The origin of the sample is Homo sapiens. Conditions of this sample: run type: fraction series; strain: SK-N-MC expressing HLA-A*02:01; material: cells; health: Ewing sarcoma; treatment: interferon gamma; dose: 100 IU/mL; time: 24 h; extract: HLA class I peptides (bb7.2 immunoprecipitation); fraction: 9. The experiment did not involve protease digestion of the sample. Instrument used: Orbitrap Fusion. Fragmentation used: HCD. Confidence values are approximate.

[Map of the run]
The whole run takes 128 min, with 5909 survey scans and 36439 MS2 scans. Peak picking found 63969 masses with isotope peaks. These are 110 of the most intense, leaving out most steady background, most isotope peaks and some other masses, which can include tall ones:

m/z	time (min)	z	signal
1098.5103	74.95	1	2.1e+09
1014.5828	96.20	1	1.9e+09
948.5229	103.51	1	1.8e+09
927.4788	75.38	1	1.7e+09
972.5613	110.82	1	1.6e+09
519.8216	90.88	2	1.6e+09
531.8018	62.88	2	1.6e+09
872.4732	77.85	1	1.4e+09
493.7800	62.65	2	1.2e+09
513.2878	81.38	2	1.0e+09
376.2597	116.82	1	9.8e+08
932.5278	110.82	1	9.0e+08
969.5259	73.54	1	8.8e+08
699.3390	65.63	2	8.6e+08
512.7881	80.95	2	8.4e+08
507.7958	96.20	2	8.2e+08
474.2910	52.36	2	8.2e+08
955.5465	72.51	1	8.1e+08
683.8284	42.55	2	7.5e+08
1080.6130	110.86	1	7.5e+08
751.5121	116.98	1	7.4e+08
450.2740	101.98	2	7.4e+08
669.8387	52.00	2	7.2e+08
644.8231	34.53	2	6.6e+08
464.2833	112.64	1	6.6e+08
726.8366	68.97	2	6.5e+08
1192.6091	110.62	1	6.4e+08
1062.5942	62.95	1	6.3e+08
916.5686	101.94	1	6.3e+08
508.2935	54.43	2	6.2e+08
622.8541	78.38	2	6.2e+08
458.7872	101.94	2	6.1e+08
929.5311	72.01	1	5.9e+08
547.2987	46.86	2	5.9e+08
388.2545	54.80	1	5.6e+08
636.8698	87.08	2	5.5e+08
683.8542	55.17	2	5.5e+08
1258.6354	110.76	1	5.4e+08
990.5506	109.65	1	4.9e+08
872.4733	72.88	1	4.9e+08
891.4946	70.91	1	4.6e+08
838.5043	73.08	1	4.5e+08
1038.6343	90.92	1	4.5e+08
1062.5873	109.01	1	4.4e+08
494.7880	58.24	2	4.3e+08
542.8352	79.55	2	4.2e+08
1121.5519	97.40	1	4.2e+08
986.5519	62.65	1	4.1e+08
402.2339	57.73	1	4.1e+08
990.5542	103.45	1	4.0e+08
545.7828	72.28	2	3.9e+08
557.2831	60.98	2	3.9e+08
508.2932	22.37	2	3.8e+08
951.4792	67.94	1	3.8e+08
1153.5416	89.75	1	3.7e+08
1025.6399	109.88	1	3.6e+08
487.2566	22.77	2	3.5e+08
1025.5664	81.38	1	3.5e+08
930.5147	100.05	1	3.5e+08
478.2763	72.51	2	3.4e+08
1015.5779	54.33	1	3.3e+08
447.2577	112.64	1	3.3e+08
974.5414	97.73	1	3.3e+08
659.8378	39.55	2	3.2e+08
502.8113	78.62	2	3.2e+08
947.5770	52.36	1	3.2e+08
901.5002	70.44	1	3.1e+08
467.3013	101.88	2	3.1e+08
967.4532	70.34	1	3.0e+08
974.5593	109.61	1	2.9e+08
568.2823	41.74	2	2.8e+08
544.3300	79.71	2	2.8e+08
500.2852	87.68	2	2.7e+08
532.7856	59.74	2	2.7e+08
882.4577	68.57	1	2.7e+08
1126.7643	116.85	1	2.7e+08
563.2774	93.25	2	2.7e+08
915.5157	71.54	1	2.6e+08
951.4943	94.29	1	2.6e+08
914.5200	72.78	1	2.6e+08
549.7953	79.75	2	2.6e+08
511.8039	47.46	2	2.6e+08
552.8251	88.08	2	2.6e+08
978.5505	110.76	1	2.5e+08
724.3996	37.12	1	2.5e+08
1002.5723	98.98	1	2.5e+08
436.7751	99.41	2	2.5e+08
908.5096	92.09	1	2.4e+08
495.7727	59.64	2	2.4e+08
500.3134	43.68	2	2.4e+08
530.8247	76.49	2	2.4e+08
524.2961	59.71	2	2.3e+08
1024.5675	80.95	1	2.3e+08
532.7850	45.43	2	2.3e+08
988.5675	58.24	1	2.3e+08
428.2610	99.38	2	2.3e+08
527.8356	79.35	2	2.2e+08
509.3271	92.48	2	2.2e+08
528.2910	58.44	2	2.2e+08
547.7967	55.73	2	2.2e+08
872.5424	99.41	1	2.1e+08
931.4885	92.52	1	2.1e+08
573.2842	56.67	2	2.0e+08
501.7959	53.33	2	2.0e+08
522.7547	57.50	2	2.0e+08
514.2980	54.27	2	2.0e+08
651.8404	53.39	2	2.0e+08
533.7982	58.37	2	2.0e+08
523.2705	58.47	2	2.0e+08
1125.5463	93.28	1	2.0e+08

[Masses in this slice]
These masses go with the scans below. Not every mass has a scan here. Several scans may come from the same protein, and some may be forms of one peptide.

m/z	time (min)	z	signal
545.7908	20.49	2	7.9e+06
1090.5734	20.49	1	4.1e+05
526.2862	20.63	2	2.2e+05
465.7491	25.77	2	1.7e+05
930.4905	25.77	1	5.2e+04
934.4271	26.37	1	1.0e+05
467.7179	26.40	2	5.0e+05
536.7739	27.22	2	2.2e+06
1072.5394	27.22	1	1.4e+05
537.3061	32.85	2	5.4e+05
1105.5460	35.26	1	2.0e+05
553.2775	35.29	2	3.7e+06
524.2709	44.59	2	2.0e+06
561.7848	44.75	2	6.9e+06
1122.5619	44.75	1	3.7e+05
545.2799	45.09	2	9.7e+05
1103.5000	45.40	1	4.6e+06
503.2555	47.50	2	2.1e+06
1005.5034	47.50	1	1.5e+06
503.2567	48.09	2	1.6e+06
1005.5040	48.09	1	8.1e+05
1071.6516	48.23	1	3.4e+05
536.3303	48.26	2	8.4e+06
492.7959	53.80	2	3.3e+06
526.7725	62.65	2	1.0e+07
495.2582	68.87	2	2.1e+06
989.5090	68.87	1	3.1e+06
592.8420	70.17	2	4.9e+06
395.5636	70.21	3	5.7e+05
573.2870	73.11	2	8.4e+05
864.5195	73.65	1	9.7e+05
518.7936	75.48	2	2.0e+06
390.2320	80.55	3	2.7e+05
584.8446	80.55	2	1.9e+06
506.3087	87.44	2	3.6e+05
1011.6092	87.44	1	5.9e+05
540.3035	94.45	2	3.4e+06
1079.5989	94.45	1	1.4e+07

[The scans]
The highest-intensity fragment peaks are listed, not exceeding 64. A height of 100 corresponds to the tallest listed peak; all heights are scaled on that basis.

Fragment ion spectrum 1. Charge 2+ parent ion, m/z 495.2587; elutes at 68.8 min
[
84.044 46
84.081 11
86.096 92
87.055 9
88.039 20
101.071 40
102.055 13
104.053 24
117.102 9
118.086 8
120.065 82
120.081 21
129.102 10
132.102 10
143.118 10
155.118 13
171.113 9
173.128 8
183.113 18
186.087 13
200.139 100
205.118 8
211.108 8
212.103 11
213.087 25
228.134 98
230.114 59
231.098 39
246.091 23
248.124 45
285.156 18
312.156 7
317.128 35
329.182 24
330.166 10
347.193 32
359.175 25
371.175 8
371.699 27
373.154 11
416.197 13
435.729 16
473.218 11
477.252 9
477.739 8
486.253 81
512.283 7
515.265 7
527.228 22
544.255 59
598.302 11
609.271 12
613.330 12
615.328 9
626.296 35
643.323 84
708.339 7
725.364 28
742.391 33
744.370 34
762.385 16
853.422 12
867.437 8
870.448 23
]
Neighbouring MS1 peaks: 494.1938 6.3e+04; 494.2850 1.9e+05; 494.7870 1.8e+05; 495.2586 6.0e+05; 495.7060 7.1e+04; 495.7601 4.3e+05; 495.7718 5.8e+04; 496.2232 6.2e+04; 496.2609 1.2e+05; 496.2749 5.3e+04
What it could be:
1) NLMNAVVQT - confident
Source protein: Catenin alpha-1 (CTNNA1, P35221) (or a close relative)
Peak labels: Imm-Q-NH3 (84.044); Imm-L/I (86.096); a(1) (87.055); Imm-Q (101.071); y(1)-H2O (102.055); Imm-M (104.053); y(1) (120.065); AV-CO internal (143.118); AV internal (171.113); NA internal (186.087); a(2) (200.139); b(2)-NH3 (211.108); b(2) (228.134); y(2)-H2O (230.114); y(2)-NH3 (231.098); MN internal (246.091); y(2) (248.124); NAV internal (285.156); MNA internal (317.128); y(3)-H2O (329.182); y(3)-NH3 (330.166); y(3) (347.193); b(3) (359.175); MNAV internal (416.197); b(4) (473.218); precursor-H2O++ (486.253); b(5)-NH3 (527.228); b(5) (544.255); y(6)-H2O (613.330); a(6) (615.328); b(6)-NH3 (626.296); b(6) (643.323); b(7)-NH3 (725.364); b(7) (742.391); y(7)-H2O (744.370); y(7) (762.385); b(8)-NH3 (853.422); b(8) (870.448)

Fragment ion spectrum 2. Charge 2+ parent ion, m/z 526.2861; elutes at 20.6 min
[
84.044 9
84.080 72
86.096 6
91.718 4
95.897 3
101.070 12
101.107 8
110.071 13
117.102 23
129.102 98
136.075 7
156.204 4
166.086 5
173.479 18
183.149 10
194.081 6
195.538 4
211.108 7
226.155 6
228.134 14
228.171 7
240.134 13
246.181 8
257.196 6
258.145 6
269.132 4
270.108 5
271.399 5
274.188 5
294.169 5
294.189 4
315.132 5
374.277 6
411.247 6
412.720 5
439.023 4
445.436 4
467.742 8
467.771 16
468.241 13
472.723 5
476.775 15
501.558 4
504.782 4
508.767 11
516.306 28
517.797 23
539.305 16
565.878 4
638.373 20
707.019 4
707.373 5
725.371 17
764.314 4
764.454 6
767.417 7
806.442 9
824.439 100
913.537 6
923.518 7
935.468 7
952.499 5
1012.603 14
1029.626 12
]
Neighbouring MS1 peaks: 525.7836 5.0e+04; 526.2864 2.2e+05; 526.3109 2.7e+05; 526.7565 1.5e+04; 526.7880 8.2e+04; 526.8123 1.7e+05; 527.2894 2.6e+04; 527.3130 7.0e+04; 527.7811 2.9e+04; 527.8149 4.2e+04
What it could be:
1) VQGEVQHRV - confident
Source protein: EKC/KEOPS complex subunit GON7 (GON7, Q9BXV9)
Peak labels: Imm-E-H2O (84.044); Imm-Q (101.070); Imm-H (110.071); b(2)-NH3 (211.108); b(2) (228.134); y(2) (274.188); QGE internal (315.132); y(3) (411.247); y(7)++ (412.720); b(8)++ (467.742); y(8)-NH3++ (468.241); y(4) (539.305); y(5) (638.373); y(6) (767.417); y(7) (824.439); y(8)-NH3 (935.468); y(8) (952.499)

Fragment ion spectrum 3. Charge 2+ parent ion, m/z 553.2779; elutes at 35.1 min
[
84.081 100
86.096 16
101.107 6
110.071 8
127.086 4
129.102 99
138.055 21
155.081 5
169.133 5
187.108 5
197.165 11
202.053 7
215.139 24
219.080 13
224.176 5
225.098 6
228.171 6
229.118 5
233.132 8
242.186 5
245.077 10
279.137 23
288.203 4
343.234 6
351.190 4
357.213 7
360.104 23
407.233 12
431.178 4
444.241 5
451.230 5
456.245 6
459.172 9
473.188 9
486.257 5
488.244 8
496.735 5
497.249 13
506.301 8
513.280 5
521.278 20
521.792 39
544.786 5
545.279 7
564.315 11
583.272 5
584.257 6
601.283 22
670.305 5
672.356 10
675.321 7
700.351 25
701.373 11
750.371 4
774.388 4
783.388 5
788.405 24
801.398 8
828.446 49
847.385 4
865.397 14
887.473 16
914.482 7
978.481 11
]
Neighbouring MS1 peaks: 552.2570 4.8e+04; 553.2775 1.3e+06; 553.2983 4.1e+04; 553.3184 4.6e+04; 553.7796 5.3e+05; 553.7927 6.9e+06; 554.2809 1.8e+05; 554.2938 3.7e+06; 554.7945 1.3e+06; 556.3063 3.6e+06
What it could be:
1) AM(+15.99)VSHFERL - probable
Source protein: mRNA (2'-O-methyladenosine-N(6)-)-methyltransferase (PCIF1, Q9H4Z3)
Peak labels: Imm-L/I (86.096); Imm-H (110.071); b(2)-CH4SO (155.081); b(2) (219.080); y(2) (288.203); y(5)++ (351.190); y(7)++ (444.241); precursor-CH4SO++ (521.278); y(4) (564.315); y(5) (701.373); y(6) (788.405); y(7) (887.473)
Probably co-isolated: KLDEDVKM(+15.99)I, 2+, precursor 553.79. Ions: b(2) (242.186); y(2) (279.137); b(3) (357.213); y(3) (407.233); b(4) (486.257); y(4) (506.301); b(5) (601.283); b(6) (700.351); y(6) (750.371); b(7) (828.446); y(7) (865.397); y(8) (978.481)

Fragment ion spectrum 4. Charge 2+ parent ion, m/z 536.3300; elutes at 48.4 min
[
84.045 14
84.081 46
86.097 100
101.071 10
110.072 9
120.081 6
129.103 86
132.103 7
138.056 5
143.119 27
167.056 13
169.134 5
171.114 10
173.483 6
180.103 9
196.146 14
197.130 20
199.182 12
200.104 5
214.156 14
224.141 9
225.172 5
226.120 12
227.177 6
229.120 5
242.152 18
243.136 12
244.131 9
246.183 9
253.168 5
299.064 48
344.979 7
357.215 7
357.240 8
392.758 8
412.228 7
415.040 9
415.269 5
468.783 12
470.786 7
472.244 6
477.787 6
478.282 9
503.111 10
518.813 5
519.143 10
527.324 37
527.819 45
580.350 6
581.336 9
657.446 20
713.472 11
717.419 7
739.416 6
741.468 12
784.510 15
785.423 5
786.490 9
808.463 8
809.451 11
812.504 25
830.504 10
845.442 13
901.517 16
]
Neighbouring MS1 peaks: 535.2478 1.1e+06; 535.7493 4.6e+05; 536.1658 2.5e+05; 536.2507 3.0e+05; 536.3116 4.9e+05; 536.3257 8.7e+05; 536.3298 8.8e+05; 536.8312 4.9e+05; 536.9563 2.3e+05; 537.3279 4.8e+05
What it could be:
1) RLKETLAQL - probable
Source protein: Protein ECT2 (ECT2, Q9H8V3)
Peak labels: Imm-E-H2O (84.045); Imm-K-NH3 (84.081); Imm-L/I (86.097); Imm-Q (101.071); y(1) (132.103); y(2)-H2O (242.152); y(2)-NH3 (243.136); b(2)-NH3 (253.168); b(8)++ (470.786); precursor-NH3++ (527.819); a(6) (713.472); b(6) (741.468); a(7) (784.510); b(7) (812.504)

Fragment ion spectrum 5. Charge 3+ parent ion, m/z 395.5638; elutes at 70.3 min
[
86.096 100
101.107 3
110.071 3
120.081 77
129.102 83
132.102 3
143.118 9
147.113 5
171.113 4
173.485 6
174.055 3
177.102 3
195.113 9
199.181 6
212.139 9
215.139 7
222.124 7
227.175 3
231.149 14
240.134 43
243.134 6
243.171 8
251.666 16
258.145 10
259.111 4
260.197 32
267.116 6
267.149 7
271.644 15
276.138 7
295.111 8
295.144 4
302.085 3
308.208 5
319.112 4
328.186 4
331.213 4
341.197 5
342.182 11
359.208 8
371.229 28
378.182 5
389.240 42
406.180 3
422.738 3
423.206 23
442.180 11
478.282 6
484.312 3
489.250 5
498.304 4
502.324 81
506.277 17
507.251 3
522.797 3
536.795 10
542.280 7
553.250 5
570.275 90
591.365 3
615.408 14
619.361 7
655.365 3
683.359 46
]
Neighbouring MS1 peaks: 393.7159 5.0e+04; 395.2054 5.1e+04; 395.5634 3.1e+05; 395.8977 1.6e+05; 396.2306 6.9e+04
What it could be:
1) KM(+15.99)FFLIEKI - confident
Source protein: Interferon-induced GTP-binding protein Mx2 (MX2, P20592)
Peak labels: Imm-L/I (86.096); a(1) (101.107); Imm-F (120.081); y(1) (132.102); LI-CO internal (199.181); b(2)-CH4SO (212.139); IE-CO internal (215.139); LI internal (227.175); EK-H2O internal (240.134); IE internal (243.134); y(2)-NH3 (243.171); y(4)++ (251.666); EK internal (258.145); b(2)-NH3 (259.111); y(2) (260.197); M(+15.99)F-CO internal (267.116); FF-CO internal (267.149); b(2) (276.138); M(+15.99)F internal (295.111); FF internal (295.144); y(5)++ (308.208); b(5)++ (342.182); b(3)-CH4SO (359.208); y(3)-H2O (371.229); y(3) (389.240); b(3)-NH3 (406.180); b(3) (423.206); M(+15.99)FF internal (442.180); y(4)-H2O (484.312); y(4) (502.324); b(4)-CH4SO (506.277); a(4) (542.280); b(4)-NH3 (553.250); b(4) (570.275); y(5) (615.408); b(5)-CH4SO (619.361); a(5) (655.365); b(5) (683.359)

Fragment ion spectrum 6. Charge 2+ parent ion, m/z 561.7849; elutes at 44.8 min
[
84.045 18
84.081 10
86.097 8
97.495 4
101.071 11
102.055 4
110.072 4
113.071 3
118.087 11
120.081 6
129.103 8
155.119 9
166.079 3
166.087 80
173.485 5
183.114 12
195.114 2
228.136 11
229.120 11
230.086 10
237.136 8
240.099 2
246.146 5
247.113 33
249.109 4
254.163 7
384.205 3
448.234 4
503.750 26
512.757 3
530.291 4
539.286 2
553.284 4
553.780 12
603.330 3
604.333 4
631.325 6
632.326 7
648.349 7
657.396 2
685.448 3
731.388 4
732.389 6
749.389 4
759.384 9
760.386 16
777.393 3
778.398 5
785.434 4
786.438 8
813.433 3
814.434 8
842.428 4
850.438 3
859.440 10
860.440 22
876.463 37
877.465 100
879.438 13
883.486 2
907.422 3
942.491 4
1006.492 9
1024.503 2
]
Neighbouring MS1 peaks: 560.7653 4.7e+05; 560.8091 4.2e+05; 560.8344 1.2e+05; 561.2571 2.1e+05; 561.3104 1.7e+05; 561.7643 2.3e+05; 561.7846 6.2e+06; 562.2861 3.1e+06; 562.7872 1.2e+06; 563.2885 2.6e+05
What it could be:
1) VM(+15.99)PRFTEQV - probable
Source protein: Catenin alpha-1 (CTNNA1, P35221)
Peak labels: Imm-E-H2O (84.045); Imm-Q (101.071); Imm-E (102.055); y(1) (118.087); Imm-F (120.081); b(2)-CH4SO (183.114); y(2)-H2O (228.136); y(2)-NH3 (229.120); y(2) (246.146); b(2) (247.113); y(7)-NH3 (859.440); y(7) (876.463)

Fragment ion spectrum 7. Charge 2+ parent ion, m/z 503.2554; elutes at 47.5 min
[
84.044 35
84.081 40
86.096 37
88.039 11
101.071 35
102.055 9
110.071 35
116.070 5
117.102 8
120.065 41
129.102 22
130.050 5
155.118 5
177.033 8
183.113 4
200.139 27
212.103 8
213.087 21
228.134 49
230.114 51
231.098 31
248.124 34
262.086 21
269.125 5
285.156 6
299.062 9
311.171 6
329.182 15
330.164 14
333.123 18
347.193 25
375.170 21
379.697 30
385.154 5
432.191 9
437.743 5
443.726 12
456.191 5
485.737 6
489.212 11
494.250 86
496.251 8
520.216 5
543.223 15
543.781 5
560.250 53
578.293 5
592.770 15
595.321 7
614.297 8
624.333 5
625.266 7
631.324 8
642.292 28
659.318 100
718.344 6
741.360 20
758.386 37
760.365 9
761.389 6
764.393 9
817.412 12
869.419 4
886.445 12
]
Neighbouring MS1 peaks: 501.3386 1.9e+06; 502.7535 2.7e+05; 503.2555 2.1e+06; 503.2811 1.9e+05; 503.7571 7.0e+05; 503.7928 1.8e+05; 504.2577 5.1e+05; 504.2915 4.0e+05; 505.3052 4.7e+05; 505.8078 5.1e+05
Relative to scan 1, the neutral mass is about 15.99 Da heavier. Shared peaks include that scan's b(2), y(1), y(2) and y(3). Moved by the same mass: that scan's b(3) to 375.170, b(4) to 489.212, b(5) to 560.250, b(6) to 659.318, b(7) to 758.386.
What it could be:
1) NLM(+15.99)NAVVQT - confident
Source protein: Catenin alpha-1 (CTNNA1, P35221) (or a close relative)
Peak labels: Imm-Q-NH3 (84.044); Imm-L/I (86.096); Imm-Q (101.071); y(1)-H2O (102.055); y(1) (120.065); a(2) (200.139); b(2) (228.134); y(2)-H2O (230.114); y(2)-NH3 (231.098); y(2) (248.124); M(+15.99)N internal (262.086); NAV internal (285.156); b(3)-CH4SO (311.171); y(3)-H2O (329.182); y(3)-NH3 (330.164); M(+15.99)NA internal (333.123); y(3) (347.193); b(3) (375.170); M(+15.99)NAV internal (432.191); b(4) (489.212); precursor-H2O++ (494.250); b(5)-CH4SO (496.251); b(5)-NH3 (543.223); b(5) (560.250); b(6)-CH4SO (595.321); a(6) (631.324); b(6)-NH3 (642.292); b(6) (659.318); b(7)-NH3 (741.360); b(7) (758.386); y(7)-H2O (760.365); b(8)-NH3 (869.419); b(8) (886.445)

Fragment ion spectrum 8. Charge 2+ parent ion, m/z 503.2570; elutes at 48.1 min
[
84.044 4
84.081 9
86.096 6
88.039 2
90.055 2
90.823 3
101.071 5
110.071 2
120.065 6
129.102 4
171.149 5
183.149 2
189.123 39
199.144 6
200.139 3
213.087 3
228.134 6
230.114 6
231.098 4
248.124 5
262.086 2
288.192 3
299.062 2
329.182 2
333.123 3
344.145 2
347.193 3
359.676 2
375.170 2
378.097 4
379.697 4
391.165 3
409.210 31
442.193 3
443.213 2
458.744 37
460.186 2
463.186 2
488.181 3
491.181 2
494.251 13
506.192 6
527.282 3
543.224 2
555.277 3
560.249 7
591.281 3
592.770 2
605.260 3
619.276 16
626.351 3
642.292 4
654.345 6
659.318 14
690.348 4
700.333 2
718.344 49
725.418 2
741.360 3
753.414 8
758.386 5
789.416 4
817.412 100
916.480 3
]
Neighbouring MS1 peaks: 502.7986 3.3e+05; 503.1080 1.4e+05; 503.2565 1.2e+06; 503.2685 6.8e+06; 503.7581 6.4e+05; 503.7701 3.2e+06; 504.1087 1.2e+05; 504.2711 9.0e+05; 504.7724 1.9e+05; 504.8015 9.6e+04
Same precursor as scan 7. Shared peaks include scan 7's b(2), b(3), b(5), b(6), b(7), y(1), y(2) and y(3).
What it could be:
1) NLM(+15.99)NAVVQT - confident
Source protein: Catenin alpha-1 (CTNNA1, P35221) (or a close relative)
Peak labels: Imm-Q-NH3 (84.044); Imm-L/I (86.096); Imm-Q (101.071); y(1) (120.065); a(2) (200.139); b(2) (228.134); y(2)-H2O (230.114); y(2)-NH3 (231.098); y(2) (248.124); y(3)-H2O (329.182); y(3) (347.193); b(3) (375.170); precursor-H2O++ (494.251); b(5)-NH3 (543.224); b(5) (560.249); b(6)-NH3 (642.292); b(6) (659.318); b(7)-NH3 (741.360); b(7) (758.386)
Probably co-isolated: KM(+15.99)DDIVVVA, 2+, precursor 503.27. Ions: y(1) (90.055); y(2) (189.123); y(3) (288.192); b(3) (391.165); b(4) (506.192); b(5) (619.276); b(6) (718.344); b(7) (817.412); b(8) (916.480)

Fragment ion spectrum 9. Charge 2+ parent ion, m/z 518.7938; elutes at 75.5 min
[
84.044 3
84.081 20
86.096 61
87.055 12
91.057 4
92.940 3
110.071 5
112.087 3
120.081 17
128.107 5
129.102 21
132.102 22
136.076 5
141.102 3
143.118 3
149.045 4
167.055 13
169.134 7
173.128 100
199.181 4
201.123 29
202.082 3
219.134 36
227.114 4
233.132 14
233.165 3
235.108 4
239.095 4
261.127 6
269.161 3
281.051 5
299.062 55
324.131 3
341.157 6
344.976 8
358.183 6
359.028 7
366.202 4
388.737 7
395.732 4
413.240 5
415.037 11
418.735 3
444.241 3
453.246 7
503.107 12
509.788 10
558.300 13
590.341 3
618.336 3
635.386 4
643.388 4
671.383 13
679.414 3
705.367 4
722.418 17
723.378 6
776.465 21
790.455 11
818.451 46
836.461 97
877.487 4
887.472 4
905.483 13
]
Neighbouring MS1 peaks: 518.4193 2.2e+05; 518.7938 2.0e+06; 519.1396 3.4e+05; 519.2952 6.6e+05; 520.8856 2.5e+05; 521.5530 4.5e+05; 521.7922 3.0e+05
What it could be:
1) SLNSRLFSL - confident
Source protein: SCAN domain-containing protein 3 (SCAND3, Q6R2W3)
Peak labels: Imm-L/I (86.096); Imm-N (87.055); Imm-R-NH3 (112.087); Imm-F (120.081); y(1) (132.102); a(2) (173.128); b(2) (201.123); NS internal (202.082); y(2) (219.134); FS internal (235.108); NSR internal (358.183); y(3) (366.202); y(7)++ (418.735); b(8)-H2O++ (444.241); b(8)++ (453.246); precursor-H2O++ (509.788); b(5) (558.300); y(5) (635.386); a(6) (643.388); b(6) (671.383); y(6) (722.418); a(7) (790.455); b(7) (818.451); y(7) (836.461); a(8) (877.487); b(8)-H2O (887.472); b(8) (905.483)

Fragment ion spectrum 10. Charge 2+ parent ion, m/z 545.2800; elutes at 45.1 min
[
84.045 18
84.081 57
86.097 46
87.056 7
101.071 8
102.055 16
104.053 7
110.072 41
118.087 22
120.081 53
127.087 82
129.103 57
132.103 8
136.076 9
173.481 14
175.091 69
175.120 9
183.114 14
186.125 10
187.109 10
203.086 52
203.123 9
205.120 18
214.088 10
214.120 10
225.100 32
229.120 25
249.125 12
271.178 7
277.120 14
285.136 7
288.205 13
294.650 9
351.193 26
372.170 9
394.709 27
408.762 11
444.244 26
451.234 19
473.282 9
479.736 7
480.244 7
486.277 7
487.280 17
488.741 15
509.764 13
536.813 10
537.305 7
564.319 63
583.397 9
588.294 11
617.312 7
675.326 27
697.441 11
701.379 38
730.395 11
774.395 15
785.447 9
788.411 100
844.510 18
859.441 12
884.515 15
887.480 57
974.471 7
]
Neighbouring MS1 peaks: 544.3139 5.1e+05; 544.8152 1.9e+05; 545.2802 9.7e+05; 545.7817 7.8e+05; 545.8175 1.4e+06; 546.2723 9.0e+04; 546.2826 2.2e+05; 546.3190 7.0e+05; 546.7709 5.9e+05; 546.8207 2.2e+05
Relative to scan 3, the neutral mass is about 16.00 Da lighter. Shared peaks include that scan's y(2), y(4), y(5), y(5)++, y(6), y(7) and y(7)++. Shifted by that mass: scan 3's b(2) to 203.086.
What it could be:
1) AMVSHFERL - confident
Source protein: mRNA (2'-O-methyladenosine-N(6)-)-methyltransferase (PCIF1, Q9H4Z3)
Peak labels: Imm-E-H2O (84.045); Imm-L/I (86.097); Imm-E (102.055); Imm-M (104.053); Imm-H (110.072); Imm-F (120.081); y(1) (132.103); a(2) (175.091); VS internal (187.109); b(2) (203.086); SH internal (225.100); FE-CO internal (249.125); y(2)-NH3 (271.178); FE internal (277.120); HF internal (285.136); y(2) (288.205); y(5)++ (351.193); SHF internal (372.170); y(6)++ (394.709); y(7)++ (444.244); b(8)++ (479.736); y(8)++ (509.764); y(4) (564.319); y(5) (701.379); y(6) (788.411); y(7) (887.480)

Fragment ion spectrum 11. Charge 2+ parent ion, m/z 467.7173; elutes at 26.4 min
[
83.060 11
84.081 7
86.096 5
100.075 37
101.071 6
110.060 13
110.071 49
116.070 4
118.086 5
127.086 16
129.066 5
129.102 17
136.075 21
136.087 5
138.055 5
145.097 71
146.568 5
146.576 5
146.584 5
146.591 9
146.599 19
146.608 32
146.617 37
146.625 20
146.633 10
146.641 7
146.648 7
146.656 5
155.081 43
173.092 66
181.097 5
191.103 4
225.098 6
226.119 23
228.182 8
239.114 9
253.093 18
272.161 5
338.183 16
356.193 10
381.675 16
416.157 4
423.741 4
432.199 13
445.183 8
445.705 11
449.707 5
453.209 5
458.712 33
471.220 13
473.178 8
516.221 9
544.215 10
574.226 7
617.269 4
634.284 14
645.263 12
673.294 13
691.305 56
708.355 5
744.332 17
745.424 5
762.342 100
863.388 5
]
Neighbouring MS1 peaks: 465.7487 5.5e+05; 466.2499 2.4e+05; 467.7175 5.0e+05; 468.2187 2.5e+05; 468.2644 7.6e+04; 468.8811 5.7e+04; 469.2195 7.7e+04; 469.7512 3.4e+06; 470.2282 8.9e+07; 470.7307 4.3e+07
What it could be:
1) ATAGYDHTV - confident
Source protein: Target of rapamycin complex subunit LST8 (MLST8, Q9BVC4)
Peak labels: y(1)-H2O (100.075); AG-CO internal (101.071); Imm-H (110.071); y(1) (118.086); AG internal (129.066); Imm-Y (136.075); a(2) (145.097); b(2)-H2O (155.081); b(2) (173.092); DH-CO internal (225.098); b(3)-H2O (226.119); HT internal (239.114); DH internal (253.093); y(3)-H2O (338.183); y(3) (356.193); y(7)++ (381.675); YDH internal (416.157); y(8)++ (432.199); y(4)-H2O (453.209); precursor-H2O++ (458.712); y(4) (471.220); GYDH internal (473.178); y(5) (634.284); y(6)-H2O (673.294); y(6) (691.305); y(7)-H2O (744.332); y(7) (762.342); y(8) (863.388)

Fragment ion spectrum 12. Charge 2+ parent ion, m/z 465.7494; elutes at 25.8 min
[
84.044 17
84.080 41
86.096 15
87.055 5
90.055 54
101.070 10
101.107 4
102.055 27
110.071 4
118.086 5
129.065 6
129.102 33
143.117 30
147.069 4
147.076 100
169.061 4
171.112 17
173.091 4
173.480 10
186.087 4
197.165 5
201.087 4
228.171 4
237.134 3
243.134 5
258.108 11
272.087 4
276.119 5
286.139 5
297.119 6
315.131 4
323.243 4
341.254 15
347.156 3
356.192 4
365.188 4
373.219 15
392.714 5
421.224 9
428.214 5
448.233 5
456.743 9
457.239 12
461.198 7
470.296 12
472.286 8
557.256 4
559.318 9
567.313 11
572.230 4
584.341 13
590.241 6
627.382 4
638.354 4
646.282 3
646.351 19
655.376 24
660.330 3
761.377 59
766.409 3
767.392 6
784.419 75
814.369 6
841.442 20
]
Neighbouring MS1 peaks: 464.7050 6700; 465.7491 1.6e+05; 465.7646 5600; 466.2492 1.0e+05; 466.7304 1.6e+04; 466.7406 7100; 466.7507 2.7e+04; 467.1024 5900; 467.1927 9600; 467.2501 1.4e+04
What it could be:
1) KVLENAEGA - confident
Source protein: Stress-70 protein, mitochondrial (HSPA9, P38646)
Peak labels: Imm-E-H2O (84.044); Imm-K-NH3 (84.080); Imm-L/I (86.096); Imm-N (87.055); y(1) (90.055); a(1) (101.107); Imm-E (102.055); y(2)-H2O (129.065); y(2) (147.076); AE-CO internal (173.091); NA internal (186.087); AE internal (201.087); b(2) (228.171); LE internal (243.134); y(3)-H2O (258.108); y(3) (276.119); ENA-H2O internal (297.119); ENA internal (315.131); b(3)-H2O (323.243); b(3) (341.254); y(4) (347.156); b(7)++ (392.714); b(8)++ (421.224); LENA internal (428.214); precursor-H2O++ (456.743); y(5) (461.198); b(4) (470.296); b(5)-NH3 (567.313); y(6)-H2O (572.230); b(5) (584.341); y(6) (590.241); a(6) (627.382); b(6)-NH3 (638.354); b(6) (655.376); b(7)-H2O (766.409); b(7)-NH3 (767.392); b(7) (784.419); b(8) (841.442)

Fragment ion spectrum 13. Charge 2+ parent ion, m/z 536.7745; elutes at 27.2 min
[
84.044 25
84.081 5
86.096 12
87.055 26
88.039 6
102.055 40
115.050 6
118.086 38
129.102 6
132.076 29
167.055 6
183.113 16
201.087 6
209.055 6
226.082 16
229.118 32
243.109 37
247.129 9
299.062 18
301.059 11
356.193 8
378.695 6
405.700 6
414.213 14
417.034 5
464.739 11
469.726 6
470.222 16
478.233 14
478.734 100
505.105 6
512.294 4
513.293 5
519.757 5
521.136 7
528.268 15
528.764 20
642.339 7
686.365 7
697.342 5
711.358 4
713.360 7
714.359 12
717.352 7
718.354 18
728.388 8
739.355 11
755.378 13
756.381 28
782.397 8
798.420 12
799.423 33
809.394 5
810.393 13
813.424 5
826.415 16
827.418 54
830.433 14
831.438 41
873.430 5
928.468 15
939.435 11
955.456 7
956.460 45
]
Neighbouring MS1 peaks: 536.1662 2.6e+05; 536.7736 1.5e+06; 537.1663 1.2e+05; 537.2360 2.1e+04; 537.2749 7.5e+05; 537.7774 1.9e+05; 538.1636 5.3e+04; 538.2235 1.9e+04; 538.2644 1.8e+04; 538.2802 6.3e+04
What it could be:
1) NQIRENAEV - confident
Source protein: Protein wntless homolog (WLS, Q5T9L3)
Peak labels: Imm-E-H2O (84.044); Imm-L/I (86.096); a(1) (87.055); Imm-E (102.055); y(1) (118.086); b(2)-NH3 (226.082); y(2)-H2O (229.118); b(2) (243.109); y(2) (247.129); b(3) (356.193); b(8)++ (478.233); b(4) (512.294); y(6) (717.352); b(6) (755.378); a(7) (798.420); b(7)-NH3 (809.394); b(7) (826.415); y(7) (830.433); b(8) (955.456)

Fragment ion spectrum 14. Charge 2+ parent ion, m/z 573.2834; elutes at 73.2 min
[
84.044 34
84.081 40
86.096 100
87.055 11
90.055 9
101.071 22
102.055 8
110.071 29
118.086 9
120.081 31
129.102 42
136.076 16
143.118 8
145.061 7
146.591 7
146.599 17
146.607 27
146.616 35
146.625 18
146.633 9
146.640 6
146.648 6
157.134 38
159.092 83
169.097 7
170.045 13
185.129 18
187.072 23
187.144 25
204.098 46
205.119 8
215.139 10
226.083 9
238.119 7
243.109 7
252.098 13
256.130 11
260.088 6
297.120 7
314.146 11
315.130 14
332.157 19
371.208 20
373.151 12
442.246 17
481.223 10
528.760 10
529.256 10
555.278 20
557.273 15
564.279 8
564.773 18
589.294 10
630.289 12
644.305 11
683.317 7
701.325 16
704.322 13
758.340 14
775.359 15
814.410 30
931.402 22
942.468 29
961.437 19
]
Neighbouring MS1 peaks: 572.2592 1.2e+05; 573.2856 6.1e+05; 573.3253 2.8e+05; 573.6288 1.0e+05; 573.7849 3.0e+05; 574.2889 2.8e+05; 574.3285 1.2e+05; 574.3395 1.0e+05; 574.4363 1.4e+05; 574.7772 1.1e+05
What it could be:
1) ALWADSGIQNA - confident
Source protein: Guanine nucleotide-binding protein subunit alpha-13 (GNA13, Q14344)
Peak labels: Imm-Q-NH3 (84.044); Imm-L/I (86.096); Imm-N (87.055); y(1) (90.055); Imm-Q (101.071); SG internal (145.061); a(2) (157.134); Imm-W (159.092); b(2) (185.129); y(2)-NH3 (187.072); y(2) (204.098); QN internal (243.109); DSG internal (260.088); y(3)-H2O (314.146); y(3)-NH3 (315.130); y(3) (332.157); b(3) (371.208); WAD internal (373.151); b(4) (442.246); b(5) (557.273); precursor-H2O++ (564.279); precursor-NH3++ (564.773); y(6) (589.294); b(6) (644.305); b(7)-H2O (683.317); b(7) (701.325); y(7) (704.322); y(8) (775.359); b(8) (814.410); b(9) (942.468); y(9) (961.437)

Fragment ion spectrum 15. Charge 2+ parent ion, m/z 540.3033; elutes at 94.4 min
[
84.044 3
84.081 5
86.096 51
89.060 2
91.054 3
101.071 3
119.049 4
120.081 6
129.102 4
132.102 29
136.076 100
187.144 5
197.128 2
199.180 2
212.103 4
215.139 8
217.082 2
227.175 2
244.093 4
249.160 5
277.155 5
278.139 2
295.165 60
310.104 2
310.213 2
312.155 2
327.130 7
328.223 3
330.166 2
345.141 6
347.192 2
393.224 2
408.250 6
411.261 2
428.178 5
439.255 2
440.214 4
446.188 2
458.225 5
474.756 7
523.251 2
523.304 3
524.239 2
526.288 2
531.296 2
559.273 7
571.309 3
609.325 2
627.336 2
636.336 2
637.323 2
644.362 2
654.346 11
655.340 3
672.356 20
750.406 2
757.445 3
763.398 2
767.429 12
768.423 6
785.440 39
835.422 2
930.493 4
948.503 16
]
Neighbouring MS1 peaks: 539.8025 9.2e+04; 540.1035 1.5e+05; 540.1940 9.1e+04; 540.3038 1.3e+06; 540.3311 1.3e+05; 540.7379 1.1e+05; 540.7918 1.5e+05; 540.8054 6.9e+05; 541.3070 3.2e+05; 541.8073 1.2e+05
What it could be:
1) LTDQTLIYL - confident
Source protein: Lysine-specific demethylase 2A (KDM2A, Q9Y2K7)
Peak labels: Imm-Q-NH3 (84.044); Imm-L/I (86.096); Imm-Q (101.071); y(1) (132.102); Imm-Y (136.076); a(2) (187.144); b(2)-H2O (197.128); LI-CO internal (199.180); b(2) (215.139); TD internal (217.082); LI internal (227.175); DQ internal (244.093); y(2)-H2O (277.155); y(2) (295.165); TLI-H2O internal (310.213); b(3)-H2O (312.155); TDQ-H2O internal (327.130); TLI internal (328.223); b(3) (330.166); TDQ internal (345.141); y(3) (408.250); b(4)-H2O (440.214); TDQT internal (446.188); b(4) (458.225); precursor-H2O++ (531.296); b(5) (559.273); a(6) (644.362); b(6)-H2O (654.346); b(6) (672.356); a(7) (757.445); b(7)-H2O (767.429); b(7) (785.440); b(8)-H2O (930.493); b(8) (948.503)

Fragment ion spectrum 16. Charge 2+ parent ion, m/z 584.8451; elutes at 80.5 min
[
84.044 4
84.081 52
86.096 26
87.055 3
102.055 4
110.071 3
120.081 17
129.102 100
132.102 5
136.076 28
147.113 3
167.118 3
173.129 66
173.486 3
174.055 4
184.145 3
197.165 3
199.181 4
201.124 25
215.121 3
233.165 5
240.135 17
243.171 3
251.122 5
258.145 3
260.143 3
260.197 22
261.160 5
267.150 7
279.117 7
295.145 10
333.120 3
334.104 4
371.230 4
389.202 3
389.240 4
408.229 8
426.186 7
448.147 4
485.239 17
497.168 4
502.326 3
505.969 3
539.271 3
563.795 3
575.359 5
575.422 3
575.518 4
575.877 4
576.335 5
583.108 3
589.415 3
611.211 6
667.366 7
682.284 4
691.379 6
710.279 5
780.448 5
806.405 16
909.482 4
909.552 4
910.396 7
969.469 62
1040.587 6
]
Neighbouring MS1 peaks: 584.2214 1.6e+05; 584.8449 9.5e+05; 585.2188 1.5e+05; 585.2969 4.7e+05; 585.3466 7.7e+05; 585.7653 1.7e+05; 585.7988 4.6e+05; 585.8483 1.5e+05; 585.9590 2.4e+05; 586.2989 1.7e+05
Relative to scan 5, the neutral mass is about 15.99 Da lighter. Shared peaks include scan 5's y(1), y(2), y(3) and y(4). Moved by the same mass: scan 5's b(2) to 260.143, b(5) to 667.366.
What it could be:
1) KMFFLIEKI - confident
Source protein: Interferon-induced GTP-binding protein Mx2 (MX2, P20592)
Peak labels: Imm-E-H2O (84.044); Imm-K-NH3 (84.081); Imm-L/I (86.096); Imm-E (102.055); Imm-F (120.081); y(1) (132.102); y(2)-NH3 (243.171); b(2) (260.143); y(2) (260.197); y(3)-H2O (371.230); b(3)-H2O (389.202); y(3) (389.240); y(4) (502.326); precursor-NH3++ (576.335); b(5) (667.366); b(6) (780.448); b(7) (909.482); y(7) (909.552); y(8) (1040.587)

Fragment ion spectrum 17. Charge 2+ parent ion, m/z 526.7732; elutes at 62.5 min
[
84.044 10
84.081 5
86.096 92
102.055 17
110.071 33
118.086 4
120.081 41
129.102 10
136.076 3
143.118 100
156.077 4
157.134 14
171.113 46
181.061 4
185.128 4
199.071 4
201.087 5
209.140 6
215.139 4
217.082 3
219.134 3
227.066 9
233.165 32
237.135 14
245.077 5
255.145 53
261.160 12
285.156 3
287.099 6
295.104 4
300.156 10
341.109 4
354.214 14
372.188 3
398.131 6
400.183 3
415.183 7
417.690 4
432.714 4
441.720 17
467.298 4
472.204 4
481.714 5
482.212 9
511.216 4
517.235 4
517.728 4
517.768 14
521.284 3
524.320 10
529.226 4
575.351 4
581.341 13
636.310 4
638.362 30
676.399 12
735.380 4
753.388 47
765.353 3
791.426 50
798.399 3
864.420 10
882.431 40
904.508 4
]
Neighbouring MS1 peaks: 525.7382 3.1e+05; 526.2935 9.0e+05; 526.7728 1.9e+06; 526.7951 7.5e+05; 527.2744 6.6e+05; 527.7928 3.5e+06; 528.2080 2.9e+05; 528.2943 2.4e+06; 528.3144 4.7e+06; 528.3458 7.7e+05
What it could be:
1) DIADNGIVHV - possible
2) DIDANGIVHV - unlikely
The peaks leave doubt about the order of one residue pair.
Peak labels under the best match: Imm-L/I (86.096); Imm-H (110.071); y(1) (118.086); y(2)-H2O (237.135); y(2) (255.145); NGI internal (285.156); DNG internal (287.099); b(3) (300.156); y(3) (354.214); DNGI internal (400.183); b(4) (415.183); y(4) (467.298); b(5)-H2O (511.216); precursor-H2O++ (517.768); y(5) (524.320); b(5) (529.226); y(6) (638.362); y(7)-H2O (735.380); y(7) (753.388); b(8) (798.399)
Probably co-isolated: FIDTSRITV, 2+, precursor 526.29. Ions: y(2) (219.134); b(2) (261.160); y(5) (575.351); y(6) (676.399); y(7) (791.426); y(8) (904.508)

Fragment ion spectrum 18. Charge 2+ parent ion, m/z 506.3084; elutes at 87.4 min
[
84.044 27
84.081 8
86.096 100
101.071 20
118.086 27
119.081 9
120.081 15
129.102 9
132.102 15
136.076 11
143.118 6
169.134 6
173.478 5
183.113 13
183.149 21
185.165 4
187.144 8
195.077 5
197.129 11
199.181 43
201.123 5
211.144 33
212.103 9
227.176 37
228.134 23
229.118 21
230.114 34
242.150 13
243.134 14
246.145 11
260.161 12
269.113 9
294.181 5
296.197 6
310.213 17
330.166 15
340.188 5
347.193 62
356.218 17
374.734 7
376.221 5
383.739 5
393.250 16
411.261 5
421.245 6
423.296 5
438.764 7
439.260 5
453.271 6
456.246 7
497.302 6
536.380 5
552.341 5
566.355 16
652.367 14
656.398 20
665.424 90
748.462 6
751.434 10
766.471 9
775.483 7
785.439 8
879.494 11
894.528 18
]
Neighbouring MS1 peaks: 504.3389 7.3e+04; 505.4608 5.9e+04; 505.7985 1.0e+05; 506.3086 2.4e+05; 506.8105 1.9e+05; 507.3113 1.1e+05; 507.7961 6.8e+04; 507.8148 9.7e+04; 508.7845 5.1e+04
What it could be:
1) LLEPLVTQV - confident
Source protein: Catenin alpha-1 (CTNNA1, P35221) (or a close relative)
Peak labels: Imm-E-H2O (84.044); Imm-L/I (86.096); Imm-Q (101.071); y(1) (118.086); VT-H2O internal (183.113); PL-CO internal (183.149); a(2) (199.181); VT internal (201.123); PL internal (211.144); TQ-H2O internal (212.103); b(2) (227.176); y(2)-H2O (228.134); y(2)-NH3 (229.118); TQ internal (230.114); LE internal (243.134); y(2) (246.145); PLV internal (310.213); y(3)-NH3 (330.166); LEP internal (340.188); y(3) (347.193); b(3) (356.218); PLVT internal (411.261); b(4) (453.271); precursor-H2O++ (497.302); b(5) (566.355); y(6) (656.398); b(6) (665.424); b(7)-H2O (748.462); b(7) (766.471); y(7) (785.439); b(8) (894.528)

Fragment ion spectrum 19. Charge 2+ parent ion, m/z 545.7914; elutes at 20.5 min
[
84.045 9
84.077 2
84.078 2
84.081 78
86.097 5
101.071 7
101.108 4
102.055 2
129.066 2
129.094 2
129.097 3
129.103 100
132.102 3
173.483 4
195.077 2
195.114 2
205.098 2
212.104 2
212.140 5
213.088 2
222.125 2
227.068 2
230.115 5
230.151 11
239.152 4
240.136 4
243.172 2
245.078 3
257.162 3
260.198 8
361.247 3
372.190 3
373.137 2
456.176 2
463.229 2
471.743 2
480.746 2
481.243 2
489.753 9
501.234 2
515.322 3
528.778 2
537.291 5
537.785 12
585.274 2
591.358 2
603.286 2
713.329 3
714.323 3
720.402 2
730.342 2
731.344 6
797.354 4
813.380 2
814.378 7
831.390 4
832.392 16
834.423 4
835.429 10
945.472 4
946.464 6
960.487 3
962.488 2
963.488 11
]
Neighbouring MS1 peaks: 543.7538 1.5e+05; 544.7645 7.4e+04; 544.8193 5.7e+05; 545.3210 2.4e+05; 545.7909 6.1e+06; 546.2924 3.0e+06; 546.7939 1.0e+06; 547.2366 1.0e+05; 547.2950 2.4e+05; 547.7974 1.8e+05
What it could be:
1) KQDETQTKI - probable
Source protein: Catenin alpha-1 (CTNNA1, P35221)
Peak labels: Imm-E-H2O (84.045); Imm-K-NH3 (84.081); Imm-L/I (86.097); Imm-Q (101.071); a(1) (101.108); Imm-E (102.055); y(1) (132.102); b(2)-H2O (239.152); b(2)-NH3 (240.136); y(2)-NH3 (243.172); b(2) (257.162); y(2) (260.198); y(3) (361.247); b(3) (372.190); b(4) (501.234); b(6) (730.342); b(7)-H2O (813.380); b(7) (831.390); y(7) (834.423); y(8) (962.488)

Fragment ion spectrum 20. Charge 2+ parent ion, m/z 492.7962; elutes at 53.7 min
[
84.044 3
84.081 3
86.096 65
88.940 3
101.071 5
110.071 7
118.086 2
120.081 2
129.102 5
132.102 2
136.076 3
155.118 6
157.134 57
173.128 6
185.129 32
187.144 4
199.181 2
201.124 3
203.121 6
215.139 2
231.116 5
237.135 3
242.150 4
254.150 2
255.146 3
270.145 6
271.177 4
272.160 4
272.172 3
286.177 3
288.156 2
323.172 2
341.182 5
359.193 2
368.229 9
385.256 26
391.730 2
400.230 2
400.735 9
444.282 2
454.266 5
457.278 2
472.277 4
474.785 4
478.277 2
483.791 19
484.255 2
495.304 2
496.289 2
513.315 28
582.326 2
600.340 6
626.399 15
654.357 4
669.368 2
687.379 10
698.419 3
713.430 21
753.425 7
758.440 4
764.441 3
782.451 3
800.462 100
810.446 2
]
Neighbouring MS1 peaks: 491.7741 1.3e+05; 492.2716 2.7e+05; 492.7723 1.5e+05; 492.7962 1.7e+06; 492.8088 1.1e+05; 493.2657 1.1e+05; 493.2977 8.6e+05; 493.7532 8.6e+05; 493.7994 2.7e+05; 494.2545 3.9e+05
What it could be:
1) ALSSIQPRL - confident
Source protein: SCAN domain-containing protein 3 (SCAND3, Q6R2W3)
Peak labels: Imm-Q-NH3 (84.044); Imm-L/I (86.096); Imm-Q (101.071); y(1) (132.102); a(2) (157.134); LS-CO internal (173.128); b(2) (185.129); LS internal (201.124); IQ internal (242.150); b(3)-H2O (254.150); LSS-H2O internal (270.145); y(2)-NH3 (271.177); b(3) (272.160); LSS internal (288.156); b(4)-H2O (341.182); b(4) (359.193); y(3)-NH3 (368.229); y(3) (385.256); y(7)-H2O++ (391.730); y(7)++ (400.735); a(5) (444.282); b(5)-H2O (454.266); y(8)++ (457.278); b(5) (472.277); precursor-H2O++ (483.791); y(4)-H2O (495.304); y(4)-NH3 (496.289); y(4) (513.315); b(6)-H2O (582.326); b(6) (600.340); y(5) (626.399); y(6) (713.430); y(7)-H2O (782.451); y(7) (800.462)

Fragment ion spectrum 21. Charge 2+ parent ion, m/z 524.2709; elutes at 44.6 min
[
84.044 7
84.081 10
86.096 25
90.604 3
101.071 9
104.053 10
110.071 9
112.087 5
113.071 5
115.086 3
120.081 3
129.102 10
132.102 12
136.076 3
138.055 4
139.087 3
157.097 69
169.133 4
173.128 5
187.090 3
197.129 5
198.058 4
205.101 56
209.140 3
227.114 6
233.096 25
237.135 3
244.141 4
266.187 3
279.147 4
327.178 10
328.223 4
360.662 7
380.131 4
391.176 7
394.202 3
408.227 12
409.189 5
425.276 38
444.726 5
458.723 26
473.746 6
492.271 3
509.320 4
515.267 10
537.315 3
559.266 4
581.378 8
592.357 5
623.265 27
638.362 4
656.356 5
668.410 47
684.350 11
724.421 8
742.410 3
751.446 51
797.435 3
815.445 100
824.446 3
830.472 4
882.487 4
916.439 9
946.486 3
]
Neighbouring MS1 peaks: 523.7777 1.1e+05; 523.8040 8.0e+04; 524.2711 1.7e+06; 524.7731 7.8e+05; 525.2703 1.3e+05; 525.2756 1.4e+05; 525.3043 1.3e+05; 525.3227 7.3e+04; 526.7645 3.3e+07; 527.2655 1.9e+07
What it could be:
1) TMM(+15.99)SRPPVL - confident
Source protein: Protein wntless homolog (WLS, Q5T9L3)
Peak labels: Imm-L/I (86.096); Imm-M (104.053); Imm-R-NH3 (112.087); y(1) (132.102); PV-CO internal (169.133); PV internal (197.129); a(2) (205.101); b(2) (233.096); SR internal (244.141); y(3) (328.223); b(6)++ (360.662); b(3) (380.131); M(+15.99)SR internal (391.176); y(7)++ (408.227); b(7)++ (409.189); y(4) (425.276); b(8)++ (458.723); y(8)++ (473.746); precursor-CH4SO++ (492.271); precursor-H2O++ (515.267); b(5)-CH4SO (559.266); y(5) (581.378); b(5) (623.265); y(6) (668.410); y(7)-CH4SO (751.446); y(7)-H2O (797.435); y(7) (815.445); y(8)-CH4SO (882.487); b(8) (916.439); y(8) (946.486)

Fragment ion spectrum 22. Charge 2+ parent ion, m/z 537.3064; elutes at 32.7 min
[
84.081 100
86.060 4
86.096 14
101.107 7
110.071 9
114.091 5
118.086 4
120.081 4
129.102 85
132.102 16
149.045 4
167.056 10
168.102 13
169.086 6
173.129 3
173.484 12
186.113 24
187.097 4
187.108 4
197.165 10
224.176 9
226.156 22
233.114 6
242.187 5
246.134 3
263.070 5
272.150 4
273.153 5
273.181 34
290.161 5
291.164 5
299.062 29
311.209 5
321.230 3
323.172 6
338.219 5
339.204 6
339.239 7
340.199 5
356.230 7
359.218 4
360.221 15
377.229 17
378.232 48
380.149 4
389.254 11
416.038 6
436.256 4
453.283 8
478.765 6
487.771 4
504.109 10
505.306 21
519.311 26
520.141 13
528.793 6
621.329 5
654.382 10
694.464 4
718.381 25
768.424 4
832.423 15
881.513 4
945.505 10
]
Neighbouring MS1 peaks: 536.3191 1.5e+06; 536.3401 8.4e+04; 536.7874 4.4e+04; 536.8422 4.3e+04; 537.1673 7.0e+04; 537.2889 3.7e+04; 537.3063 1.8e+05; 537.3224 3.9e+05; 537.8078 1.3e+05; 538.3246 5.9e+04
What it could be:
1) KLNPKIM(+15.99)DV - confident
Source protein: Tensin-3 (TNS3, Q68CZ2)
Peak labels: Imm-K-NH3 (84.081); Imm-L/I (86.096); a(1) (101.107); y(1) (118.086); b(2)-H2O (224.176); y(2) (233.114); b(2) (242.187); b(3)-H2O (338.219); b(3)-NH3 (339.204); b(3) (356.230); y(3) (380.149); b(4)-NH3 (436.256); b(4) (453.283); b(8)++ (478.765); precursor-CH4SO++ (505.306); precursor-NH3++ (528.793); y(5) (621.329); y(6)-CH4SO (654.382); b(6) (694.464); y(6) (718.381); y(7)-CH4SO (768.424); y(7) (832.423); y(8)-CH4SO (881.513); y(8) (945.505)

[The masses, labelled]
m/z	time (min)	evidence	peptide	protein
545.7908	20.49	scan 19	KQDETQTKI	CTNNA1
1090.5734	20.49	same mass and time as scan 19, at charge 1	KQDETQTKI	CTNNA1
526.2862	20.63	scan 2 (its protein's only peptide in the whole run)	VQGEVQHRV	GON7 (rests on one peptide)
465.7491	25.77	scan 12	KVLENAEGA	HSPA9
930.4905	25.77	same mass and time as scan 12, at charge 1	KVLENAEGA	HSPA9
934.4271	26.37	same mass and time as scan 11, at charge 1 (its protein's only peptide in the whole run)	ATAGYDHTV	MLST8 (rests on one peptide)
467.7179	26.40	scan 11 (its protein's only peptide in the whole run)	ATAGYDHTV	MLST8 (rests on one peptide)
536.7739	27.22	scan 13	NQIRENAEV	WLS
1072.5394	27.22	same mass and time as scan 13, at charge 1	NQIRENAEV	WLS
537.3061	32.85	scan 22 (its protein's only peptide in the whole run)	KLNPKIM(+15.99)DV	TNS3 (rests on one peptide)
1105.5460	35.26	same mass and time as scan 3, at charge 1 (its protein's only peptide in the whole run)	AM(+15.99)VSHFERL	PCIF1 (rests on one peptide)
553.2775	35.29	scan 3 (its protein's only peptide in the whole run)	AM(+15.99)VSHFERL	PCIF1 (rests on one peptide)
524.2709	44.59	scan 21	TMM(+15.99)SRPPVL	WLS
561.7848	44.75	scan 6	VM(+15.99)PRFTEQV	CTNNA1
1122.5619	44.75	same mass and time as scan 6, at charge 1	VM(+15.99)PRFTEQV	CTNNA1
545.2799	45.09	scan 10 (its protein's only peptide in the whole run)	AMVSHFERL	PCIF1 (rests on one peptide)
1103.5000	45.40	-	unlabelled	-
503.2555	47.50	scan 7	NLM(+15.99)NAVVQT	CTNNA1 (or a close relative)
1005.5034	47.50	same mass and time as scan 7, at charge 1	NLM(+15.99)NAVVQT	CTNNA1 (or a close relative)
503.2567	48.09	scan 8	NLM(+15.99)NAVVQT	CTNNA1 (or a close relative)
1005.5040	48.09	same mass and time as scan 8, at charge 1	NLM(+15.99)NAVVQT	CTNNA1 (or a close relative)
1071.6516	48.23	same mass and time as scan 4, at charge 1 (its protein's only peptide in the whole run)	RLKETLAQL	ECT2 (rests on one peptide)
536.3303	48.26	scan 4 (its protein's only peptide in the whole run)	RLKETLAQL	ECT2 (rests on one peptide)
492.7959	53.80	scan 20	ALSSIQPRL	SCAND3
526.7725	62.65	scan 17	DIADNGIVHV (only a guess)	-
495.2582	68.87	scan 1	NLMNAVVQT	CTNNA1 (or a close relative)
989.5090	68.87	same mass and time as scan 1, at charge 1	NLMNAVVQT	CTNNA1 (or a close relative)
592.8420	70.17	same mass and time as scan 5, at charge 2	KM(+15.99)FFLIEKI	MX2
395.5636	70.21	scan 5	KM(+15.99)FFLIEKI	MX2
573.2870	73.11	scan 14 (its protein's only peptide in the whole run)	ALWADSGIQNA	GNA13 (rests on one peptide)
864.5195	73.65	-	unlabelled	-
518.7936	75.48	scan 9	SLNSRLFSL	SCAND3
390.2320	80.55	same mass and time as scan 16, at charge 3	KMFFLIEKI	MX2
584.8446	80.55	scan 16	KMFFLIEKI	MX2
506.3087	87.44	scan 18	LLEPLVTQV	CTNNA1 (or a close relative)
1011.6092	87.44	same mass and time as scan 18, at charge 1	LLEPLVTQV	CTNNA1 (or a close relative)
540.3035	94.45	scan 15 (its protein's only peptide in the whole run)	LTDQTLIYL	KDM2A (rests on one peptide)
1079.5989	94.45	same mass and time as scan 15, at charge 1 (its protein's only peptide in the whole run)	LTDQTLIYL	KDM2A (rests on one peptide)

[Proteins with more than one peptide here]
- Scans 1, 6, 7, 8, 18 and 19: 4 peptides of Catenin alpha-1 (CTNNA1, P35221). These scans cover residues 28-36, 583-591, 824-832 and 874-882 of its 906 residues. 2 of the peptides could also come from a close relative.
- Scans 9 and 20: 2 peptides of SCAN domain-containing protein 3 (SCAND3, Q6R2W3). These scans cover residues 1033-1041 and 1304-1312 of its 1325 residues.
- Scans 13 and 21: 2 peptides of Protein wntless homolog (WLS, Q5T9L3). These scans cover residues 124-132 and 257-265 of its 541 residues.